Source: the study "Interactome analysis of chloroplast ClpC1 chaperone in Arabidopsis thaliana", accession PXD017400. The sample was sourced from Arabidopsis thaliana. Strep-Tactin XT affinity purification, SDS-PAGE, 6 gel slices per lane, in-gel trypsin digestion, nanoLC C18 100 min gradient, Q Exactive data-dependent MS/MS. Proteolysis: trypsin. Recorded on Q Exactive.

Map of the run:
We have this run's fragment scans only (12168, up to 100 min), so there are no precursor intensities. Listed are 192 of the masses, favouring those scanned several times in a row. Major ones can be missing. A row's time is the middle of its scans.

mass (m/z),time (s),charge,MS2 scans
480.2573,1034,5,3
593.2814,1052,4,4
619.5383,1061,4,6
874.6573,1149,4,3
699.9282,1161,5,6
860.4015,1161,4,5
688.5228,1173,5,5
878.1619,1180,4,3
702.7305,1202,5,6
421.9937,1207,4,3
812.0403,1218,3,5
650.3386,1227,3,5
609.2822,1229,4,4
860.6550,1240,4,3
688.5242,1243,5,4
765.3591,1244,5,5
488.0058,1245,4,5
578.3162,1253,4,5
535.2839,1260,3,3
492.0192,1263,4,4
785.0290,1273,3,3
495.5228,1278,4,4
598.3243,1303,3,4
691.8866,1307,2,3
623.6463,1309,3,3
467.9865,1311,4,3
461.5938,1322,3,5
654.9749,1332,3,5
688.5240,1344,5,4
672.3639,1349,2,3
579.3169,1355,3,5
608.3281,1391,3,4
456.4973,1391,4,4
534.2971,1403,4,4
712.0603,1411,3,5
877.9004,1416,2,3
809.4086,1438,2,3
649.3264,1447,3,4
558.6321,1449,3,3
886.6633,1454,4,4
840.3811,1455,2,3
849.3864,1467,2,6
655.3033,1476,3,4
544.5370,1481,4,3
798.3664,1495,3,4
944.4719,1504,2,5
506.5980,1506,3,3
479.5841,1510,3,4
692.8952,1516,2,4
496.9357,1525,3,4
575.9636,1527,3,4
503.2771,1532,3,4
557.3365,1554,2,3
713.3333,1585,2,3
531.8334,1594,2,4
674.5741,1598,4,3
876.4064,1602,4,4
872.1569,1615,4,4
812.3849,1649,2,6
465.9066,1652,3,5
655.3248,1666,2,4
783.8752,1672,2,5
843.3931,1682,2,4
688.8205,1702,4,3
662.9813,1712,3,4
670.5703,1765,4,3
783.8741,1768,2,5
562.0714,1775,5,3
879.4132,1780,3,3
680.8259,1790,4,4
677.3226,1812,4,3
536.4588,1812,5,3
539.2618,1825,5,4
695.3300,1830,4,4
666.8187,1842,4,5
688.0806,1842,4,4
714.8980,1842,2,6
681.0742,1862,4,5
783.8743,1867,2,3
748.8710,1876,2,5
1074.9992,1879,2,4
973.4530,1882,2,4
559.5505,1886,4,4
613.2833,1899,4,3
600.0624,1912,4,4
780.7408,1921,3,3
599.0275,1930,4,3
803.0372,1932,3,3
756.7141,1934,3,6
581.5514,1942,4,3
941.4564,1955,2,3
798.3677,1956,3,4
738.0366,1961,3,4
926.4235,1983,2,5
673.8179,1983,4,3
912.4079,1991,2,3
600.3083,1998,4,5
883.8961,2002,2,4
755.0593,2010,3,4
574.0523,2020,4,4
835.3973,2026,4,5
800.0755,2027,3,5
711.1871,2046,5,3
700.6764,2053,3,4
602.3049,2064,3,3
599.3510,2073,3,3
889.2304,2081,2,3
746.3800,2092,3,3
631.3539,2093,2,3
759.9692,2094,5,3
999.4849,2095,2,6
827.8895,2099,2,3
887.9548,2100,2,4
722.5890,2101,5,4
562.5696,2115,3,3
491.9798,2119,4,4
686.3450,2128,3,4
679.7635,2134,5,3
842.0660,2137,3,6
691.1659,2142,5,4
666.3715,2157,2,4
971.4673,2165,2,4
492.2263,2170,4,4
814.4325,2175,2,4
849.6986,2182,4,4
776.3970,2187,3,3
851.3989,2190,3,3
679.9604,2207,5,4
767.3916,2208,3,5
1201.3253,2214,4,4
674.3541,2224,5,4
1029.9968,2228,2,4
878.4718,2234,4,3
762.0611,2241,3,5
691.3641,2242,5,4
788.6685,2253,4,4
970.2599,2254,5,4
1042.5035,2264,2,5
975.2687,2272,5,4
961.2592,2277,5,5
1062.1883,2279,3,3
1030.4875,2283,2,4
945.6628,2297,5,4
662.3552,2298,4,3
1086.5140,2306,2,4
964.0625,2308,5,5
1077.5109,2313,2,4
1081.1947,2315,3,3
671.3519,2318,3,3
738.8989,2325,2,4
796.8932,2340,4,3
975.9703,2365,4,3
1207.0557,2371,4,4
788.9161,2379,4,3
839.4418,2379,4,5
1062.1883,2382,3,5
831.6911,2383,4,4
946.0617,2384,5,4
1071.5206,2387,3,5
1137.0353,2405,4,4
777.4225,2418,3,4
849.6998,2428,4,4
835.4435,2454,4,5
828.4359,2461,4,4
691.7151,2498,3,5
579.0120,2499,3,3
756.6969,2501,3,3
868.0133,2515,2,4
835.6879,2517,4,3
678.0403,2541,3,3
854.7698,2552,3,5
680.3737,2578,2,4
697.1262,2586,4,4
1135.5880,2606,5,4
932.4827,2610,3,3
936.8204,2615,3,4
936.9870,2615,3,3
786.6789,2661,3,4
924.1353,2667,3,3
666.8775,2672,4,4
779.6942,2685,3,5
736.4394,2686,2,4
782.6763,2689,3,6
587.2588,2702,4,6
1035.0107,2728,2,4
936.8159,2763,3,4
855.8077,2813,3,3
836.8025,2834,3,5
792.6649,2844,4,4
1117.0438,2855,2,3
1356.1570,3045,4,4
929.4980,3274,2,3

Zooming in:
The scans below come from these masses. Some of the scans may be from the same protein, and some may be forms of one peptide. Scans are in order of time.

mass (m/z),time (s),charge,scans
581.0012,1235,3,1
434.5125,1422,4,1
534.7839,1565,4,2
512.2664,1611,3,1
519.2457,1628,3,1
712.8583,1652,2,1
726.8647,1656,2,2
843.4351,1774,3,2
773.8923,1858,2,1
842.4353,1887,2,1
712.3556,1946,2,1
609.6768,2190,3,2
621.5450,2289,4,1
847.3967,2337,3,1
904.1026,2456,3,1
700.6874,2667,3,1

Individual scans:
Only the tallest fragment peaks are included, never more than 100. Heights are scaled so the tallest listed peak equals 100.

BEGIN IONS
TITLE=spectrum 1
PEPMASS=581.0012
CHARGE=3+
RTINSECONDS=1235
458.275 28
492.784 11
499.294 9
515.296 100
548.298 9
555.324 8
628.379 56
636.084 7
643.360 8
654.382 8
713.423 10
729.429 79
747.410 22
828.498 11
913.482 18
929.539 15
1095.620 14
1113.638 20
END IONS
Proposed sequence: TKEPKVETVTLGPSVR (prob. 0.90)
From: Small ribosomal subunit protein uS11y (RPS14B, Q9CAX6)
What each peak is: 515.296 is y(5)+ | 729.429 is y(7)+ | 628.379 is y(6)+ | 458.275 is y(4)+ | 929.539 is y(9)+ | 1095.620 is b(10)-H2O+ | 828.498 is y(8)+ | 654.382 is int. PKVETV

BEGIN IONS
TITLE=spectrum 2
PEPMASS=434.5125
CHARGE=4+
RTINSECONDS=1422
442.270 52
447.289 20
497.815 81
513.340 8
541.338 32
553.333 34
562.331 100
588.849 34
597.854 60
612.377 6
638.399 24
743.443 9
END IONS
Proposed sequence: KAIEVAETVRPVPGLR (prob. 0.90)
From: Large ribosomal subunit protein bL19cy (At5g47190, Q8RXX5)
What each peak is: 562.331 is y(10)++ | 497.815 is y(9)++ | 597.854 is b(11)++ | 442.270 is b(4)+ | 588.849 is b(11)-H2O++ | 553.333 is y(10)-H2O++ | 541.338 is b(5)+ | 638.399 is y(6)+ | 447.289 is y(8)++ | 513.340 is a(5)+ | 612.377 is b(6)+

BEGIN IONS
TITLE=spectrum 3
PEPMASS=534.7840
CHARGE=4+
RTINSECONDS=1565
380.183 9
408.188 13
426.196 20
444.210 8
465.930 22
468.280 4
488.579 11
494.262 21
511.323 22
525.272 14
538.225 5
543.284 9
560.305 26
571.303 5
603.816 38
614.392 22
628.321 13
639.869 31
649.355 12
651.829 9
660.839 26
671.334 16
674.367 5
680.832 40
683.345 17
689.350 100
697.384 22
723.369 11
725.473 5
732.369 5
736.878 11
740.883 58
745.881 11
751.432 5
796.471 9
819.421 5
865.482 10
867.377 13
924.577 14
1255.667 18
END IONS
Proposed sequence: EGGSIVLPQNEFNHPELKK (prob. 0.90)
From: Eukaryotic translation initiation factor 3 subunit K (TIF3K1, Q9SZA3)
What each peak is: 740.883 is y(12)++ | 614.392 is y(5)+ | 494.262 is y(12)+++ | 426.196 is b(5)-H2O+ | 1255.667 is y(10)+ | 683.345 is y(11)-H2O++ | 525.272 is b(6)-H2O+ | 628.321 is y(10)++ | 865.482 is y(7)+ | 543.284 is b(6)+ | 444.210 is b(5)+ | 751.432 is y(6)+ | 732.369 is y(12)-NH3++ | 571.303 is y(9)++ | 468.280 is int. PELK

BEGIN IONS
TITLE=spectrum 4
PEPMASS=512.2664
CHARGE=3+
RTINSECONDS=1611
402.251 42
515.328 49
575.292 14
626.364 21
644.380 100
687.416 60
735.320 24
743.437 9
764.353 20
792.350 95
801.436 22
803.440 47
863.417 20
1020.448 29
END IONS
Proposed sequence: VRDFGC[+57.0215]GVELINR (prob. 0.99)
From: Probable pterin-4-alpha-carbinolamine dehydratase, chloroplastic (ATP1, Q9LU63)
What each peak is: 644.380 is y(5)+ | 792.350 is b(7)+ | 515.328 is y(4)+ | 402.251 is y(3)+ | 1020.448 is b(9)+ | 735.320 is b(6)+ | 626.364 is y(5)-H2O+ | 764.353 is a(7)+ | 575.292 is b(5)+ | 743.437 is y(6)+

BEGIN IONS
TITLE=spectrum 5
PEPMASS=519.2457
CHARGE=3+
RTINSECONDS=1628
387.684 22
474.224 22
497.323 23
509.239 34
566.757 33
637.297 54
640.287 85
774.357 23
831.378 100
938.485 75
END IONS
Proposed sequence: LYFDSVGHYSRPD (prob. 0.99)
From: Nitrilase 1 (NIT1, P32961) (or a close relative)
What each peak is: 831.378 is y(7)+ | 640.287 is y(11)++ | 637.297 is y(5)+ | 509.239 is y(9)++ | 566.757 is y(10)++ | 774.357 is y(6)+ | 474.224 is y(4)+ | 387.684 is y(6)++

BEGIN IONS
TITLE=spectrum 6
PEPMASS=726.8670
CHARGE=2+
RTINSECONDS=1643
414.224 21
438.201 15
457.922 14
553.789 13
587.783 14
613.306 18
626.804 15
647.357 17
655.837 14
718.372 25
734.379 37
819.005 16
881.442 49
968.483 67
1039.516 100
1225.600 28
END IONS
Proposed sequence: LNWASFSTGEK[+57.0215]R (prob. 0.50); else LNWASFSTGE[+57.0215]KR (prob. 0.20)
The fragments leave the site open.
From: Polyadenylate-binding protein RBP47A (RBP47A, F4I3B3) (or a close relative), if the peptide is right
What each peak is (top candidate): 1039.516 is y(9)+ | 968.483 is y(8)+ | 881.442 is y(7)+ | 734.379 is y(6)+ | 1225.600 is y(10)+ | 613.306 is y(10)++ | 647.357 is y(5)+

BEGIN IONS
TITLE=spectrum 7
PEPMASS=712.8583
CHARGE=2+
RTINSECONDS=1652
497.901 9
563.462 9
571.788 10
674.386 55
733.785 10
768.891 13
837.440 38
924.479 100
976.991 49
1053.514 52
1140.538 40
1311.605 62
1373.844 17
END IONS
Proposed sequence: IGNSESYGSELLR (prob. 0.99)
From: Protein DCL homolog, chloroplastic (DCL, Q9C642)
What each peak is: 924.479 is y(8)+ | 1311.605 is y(12)+ | 674.386 is y(6)+ | 1053.514 is y(9)+ | 1140.538 is y(10)+ | 837.440 is y(7)+

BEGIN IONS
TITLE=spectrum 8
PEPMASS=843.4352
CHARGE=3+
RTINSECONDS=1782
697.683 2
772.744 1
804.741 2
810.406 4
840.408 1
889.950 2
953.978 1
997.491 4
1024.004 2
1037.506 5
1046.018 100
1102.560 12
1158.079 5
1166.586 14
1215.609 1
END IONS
Proposed sequence: VPQIPSQVQTQQEYETFPRPR (prob. 0.90)
From: N-alpha-acetyltransferase MAK3 (MAK3, O80438)
What each peak is: 1046.018 is y(17)++ | 1166.586 is y(19)++ | 1102.560 is y(18)++ | 1158.079 is y(19)-NH3++ | 1037.506 is y(17)-NH3++ | 997.491 is y(16)++ | 889.950 is y(14)++ | 840.408 is y(13)++ | 953.978 is y(15)++

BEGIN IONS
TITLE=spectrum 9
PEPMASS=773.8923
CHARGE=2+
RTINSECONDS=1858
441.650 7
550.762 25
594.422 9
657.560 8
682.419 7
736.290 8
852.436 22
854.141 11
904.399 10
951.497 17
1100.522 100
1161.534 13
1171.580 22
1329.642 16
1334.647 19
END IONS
Proposed sequence: VLYAPVEEIGDEGR (prob. 0.90)
From: K Homology domain-containing protein (At3g16230, A0A384KSP6)
What each peak is: 1100.522 is y(10)+ | 550.762 is y(10)++ | 1171.580 is y(11)+ | 1334.647 is y(12)+ | 904.399 is y(8)+

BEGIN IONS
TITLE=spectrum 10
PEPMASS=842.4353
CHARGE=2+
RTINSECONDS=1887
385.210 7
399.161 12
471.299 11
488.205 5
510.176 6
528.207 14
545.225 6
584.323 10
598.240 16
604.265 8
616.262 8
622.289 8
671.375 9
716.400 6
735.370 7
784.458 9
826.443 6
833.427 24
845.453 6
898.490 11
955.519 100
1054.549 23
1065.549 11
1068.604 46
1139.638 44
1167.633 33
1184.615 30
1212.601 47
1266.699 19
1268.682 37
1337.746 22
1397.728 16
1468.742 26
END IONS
Proposed sequence: QSAEEAIGNLN[-17.0265]GTVIGK (prob. 0.65)
From: Polyadenylate-binding protein RBP47A (RBP47A, F4I3B3), if the peptide is right
What each peak is: 955.519 is y(10)+ | 1068.604 is y(11)+ | 1139.638 is y(12)+ | 1268.682 is y(13)+ | 1468.742 is y(15)+ | 833.427 is p-H2O++ | 1397.728 is y(14)+ | 598.240 is b(6)-H2O+ | 898.490 is y(9)+ | 671.375 is y(7)+ | 784.458 is y(8)+ | 616.262 is b(6)+ | 545.225 is b(5)+

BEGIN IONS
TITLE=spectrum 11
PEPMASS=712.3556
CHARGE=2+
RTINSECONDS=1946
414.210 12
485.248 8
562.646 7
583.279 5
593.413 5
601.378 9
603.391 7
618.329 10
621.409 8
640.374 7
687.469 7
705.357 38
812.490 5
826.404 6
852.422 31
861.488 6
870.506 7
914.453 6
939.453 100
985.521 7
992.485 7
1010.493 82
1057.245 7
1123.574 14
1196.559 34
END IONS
Proposed sequence: LNWASFSTGEK[+27.9949]R (prob. 0.45); else LNWASFST[+27.9949]GEKR (prob. 0.30); else LNWASFS[+27.9949]TGEKR (prob. 0.10)
The fragments leave the site open.
From: Polyadenylate-binding protein RBP47A (RBP47A, F4I3B3) (or a close relative)
What each peak is (top candidate): 939.453 is y(8)+ | 1010.493 is y(9)+ | 705.357 is y(6)+ | 1196.559 is y(10)+ | 852.422 is y(7)+ | 414.210 is b(3)+ | 618.329 is y(5)+ | 485.248 is b(4)+ | 992.485 is y(9)-H2O+

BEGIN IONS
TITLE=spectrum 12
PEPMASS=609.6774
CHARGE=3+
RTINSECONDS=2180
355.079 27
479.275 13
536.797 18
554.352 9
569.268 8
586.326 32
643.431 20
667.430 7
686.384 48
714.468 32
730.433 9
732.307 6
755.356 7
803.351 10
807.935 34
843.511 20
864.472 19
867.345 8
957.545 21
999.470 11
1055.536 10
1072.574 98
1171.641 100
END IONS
Proposed sequence: VLGWSIVDNEAGGLKIR (prob. 0.99)
From: Probable pterin-4-alpha-carbinolamine dehydratase, chloroplastic (ATP1, Q9LU63)
What each peak is: 1171.641 is y(11)+ | 1072.574 is y(10)+ | 686.384 is y(13)++ | 807.935 is y(15)++ | 586.326 is y(11)++ | 714.468 is y(7)+ | 957.545 is y(9)+ | 643.431 is y(6)+ | 843.511 is y(8)+ | 864.472 is y(16)++ | 536.797 is y(10)++ | 479.275 is y(9)++ | 1055.536 is y(10)-NH3+

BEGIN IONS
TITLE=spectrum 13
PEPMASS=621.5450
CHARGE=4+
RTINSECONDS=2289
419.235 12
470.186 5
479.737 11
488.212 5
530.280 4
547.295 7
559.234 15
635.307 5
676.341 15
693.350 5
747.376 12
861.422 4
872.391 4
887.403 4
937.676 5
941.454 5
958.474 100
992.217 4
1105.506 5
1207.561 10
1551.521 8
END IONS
Proposed sequence: SAAEEALQSFSGVTM[+15.9949]PNAEQPFR (prob. 0.90)
From: Polyadenylate-binding protein RBP47A (RBP47A, F4I3B3)
What each peak is: 958.474 is y(8)+ | 559.234 is b(6)+ | 676.341 is y(5)+ | 747.376 is y(6)+ | 419.235 is y(3)+ | 479.737 is y(8)++ | 547.295 is y(4)+ | 470.186 is b(5)-H2O+ | 1105.506 is y(9)+ | 941.454 is y(8)-NH3+ | 530.280 is y(4)-NH3+ | 887.403 is b(9)+ | 861.422 is y(7)+

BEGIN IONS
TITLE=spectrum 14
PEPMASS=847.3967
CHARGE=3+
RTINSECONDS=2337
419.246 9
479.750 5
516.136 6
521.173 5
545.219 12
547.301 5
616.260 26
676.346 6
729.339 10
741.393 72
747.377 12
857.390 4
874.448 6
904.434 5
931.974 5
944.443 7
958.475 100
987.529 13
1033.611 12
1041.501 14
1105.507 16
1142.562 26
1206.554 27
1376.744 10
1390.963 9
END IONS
Proposed sequence: [+57.0215]-SAAEEALQSFSGVTM[+15.9949]PNAEQPFR (prob. 0.35); else SAAE[+57.0215]EALQSFSGVTM[+15.9949]PNAEQPFR (prob. 0.20); else SAAEE[+57.0215]ALQSFSGVTM[+15.9949]PNAEQPFR (prob. 0.20)
The fragments leave the site open.
From: Polyadenylate-binding protein RBP47A (RBP47A, F4I3B3), if the peptide is right
What each peak is (top candidate): 958.475 is y(8)+ | 1206.554 is y(10)+ | 616.260 is b(6)+ | 1142.562 is y(10)-CH4SO+ | 1105.507 is y(9)+ | 747.377 is y(6)+ | 545.219 is b(5)+ | 729.339 is b(7)+ | 419.246 is y(3)+ | 944.443 is b(9)+ | 676.346 is y(5)+ | 479.750 is y(8)++ | 547.301 is y(4)+ | 857.390 is b(8)+

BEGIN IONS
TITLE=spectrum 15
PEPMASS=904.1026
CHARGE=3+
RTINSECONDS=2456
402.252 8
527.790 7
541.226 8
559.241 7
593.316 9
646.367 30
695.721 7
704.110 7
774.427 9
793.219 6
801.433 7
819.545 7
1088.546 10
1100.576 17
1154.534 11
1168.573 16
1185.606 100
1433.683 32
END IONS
Relative to scan 13, this peptide measures about 227.14 Da heavier. The peaks in common include that scan's b(6)+. Shifted by that mass: that scan's y(3)+ to 646.367 (y(5)+ here), y(4)+ to 774.427 (y(6)+ here), y(7)+ to 1088.546 (y(9)+ here), y(8)+ to 1185.606 (y(10)+ here).
Proposed sequence: SAAEEALQSFSGVTM[+15.9949]PNAEQPFRLN (prob. 0.90)
From: Polyadenylate-binding protein RBP47A (RBP47A, F4I3B3)
What each peak is: 1185.606 is y(10)+ | 1433.683 is y(12)+ | 646.367 is y(5)+ | 1168.573 is y(10)-NH3+ | 1088.546 is y(9)+ | 774.427 is y(6)+ | 541.226 is b(6)-H2O+ | 402.252 is y(3)+ | 559.241 is b(6)+

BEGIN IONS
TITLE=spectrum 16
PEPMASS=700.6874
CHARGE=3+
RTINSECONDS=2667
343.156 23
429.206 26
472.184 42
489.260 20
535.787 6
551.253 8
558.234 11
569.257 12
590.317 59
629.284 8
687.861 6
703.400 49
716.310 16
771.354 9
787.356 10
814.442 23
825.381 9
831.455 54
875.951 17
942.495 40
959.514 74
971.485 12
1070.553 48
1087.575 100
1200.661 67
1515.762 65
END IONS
Proposed sequence: [+42.0106]-AASAEIDAEIQQQLTNEVK (prob. 0.99)
From: Small ribosomal subunit protein uS7z (RPS5A, Q9ZUT9)
What each peak is: 1087.575 is y(9)+ | 959.514 is y(8)+ | 1200.661 is y(10)+ | 1515.762 is y(13)+ | 590.317 is y(5)+ | 831.455 is y(7)+ | 703.400 is y(6)+ | 1070.553 is y(9)-NH3+ | 942.495 is y(8)-NH3+ | 343.156 is b(4)+ | 814.442 is y(7)-NH3+ | 489.260 is y(4)+ | 771.354 is b(8)+

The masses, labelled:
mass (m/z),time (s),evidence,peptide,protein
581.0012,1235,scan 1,TKEPKVETVTLGPSVR,RPS14B
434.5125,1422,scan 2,KAIEVAETVRPVPGLR,At5g47190
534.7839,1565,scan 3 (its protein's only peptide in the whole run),EGGSIVLPQNEFNHPELKK,TIF3K1 (rests on one peptide)
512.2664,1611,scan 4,VRDFGC[+57.0215]GVELINR,ATP1
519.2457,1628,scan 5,LYFDSVGHYSRPD,NIT1 (or a close relative)
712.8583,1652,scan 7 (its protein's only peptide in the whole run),IGNSESYGSELLR,DCL (rests on one peptide)
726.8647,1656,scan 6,LNWASFSTGEK[+57.0215]R (uncertain),"RBP47A (or a close relative), if the peptide is right"
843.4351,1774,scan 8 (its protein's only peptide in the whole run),VPQIPSQVQTQQEYETFPRPR,MAK3 (rests on one peptide)
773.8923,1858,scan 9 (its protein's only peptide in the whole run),VLYAPVEEIGDEGR,K Homology domain-containing protein (A0A384KSP6) (rests on one peptide)
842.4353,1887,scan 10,QSAEEAIGNLN[-17.0265]GTVIGK (uncertain),"RBP47A, if the peptide is right"
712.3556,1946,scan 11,LNWASFSTGEK[+27.9949]R (site uncertain),RBP47A (or a close relative)
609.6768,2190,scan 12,VLGWSIVDNEAGGLKIR,ATP1
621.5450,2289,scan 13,SAAEEALQSFSGVTM[+15.9949]PNAEQPFR,RBP47A
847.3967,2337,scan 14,[+57.0215]-SAAEEALQSFSGVTM[+15.9949]PNAEQPFR (only a guess),"RBP47A, if the peptide is right"
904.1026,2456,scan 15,SAAEEALQSFSGVTM[+15.9949]PNAEQPFRLN,RBP47A
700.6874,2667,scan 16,[+42.0106]-AASAEIDAEIQQQLTNEVK,RPS5A

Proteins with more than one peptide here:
- Scans 4 and 12: 2 peptides of Probable pterin-4-alpha-carbinolamine dehydratase, chloroplastic (ATP1, Q9LU63). These scans cover residues 126-142 and 147-159 of its 220 residues.
- Scans 11, 13 and 15: 3 peptides of Polyadenylate-binding protein RBP47A (RBP47A, F4I3B3). These scans cover residues 171-205 of its 445 residues. 1 of the peptides could also come from a close relative. Scans 6, 10 and 14 may belong here too.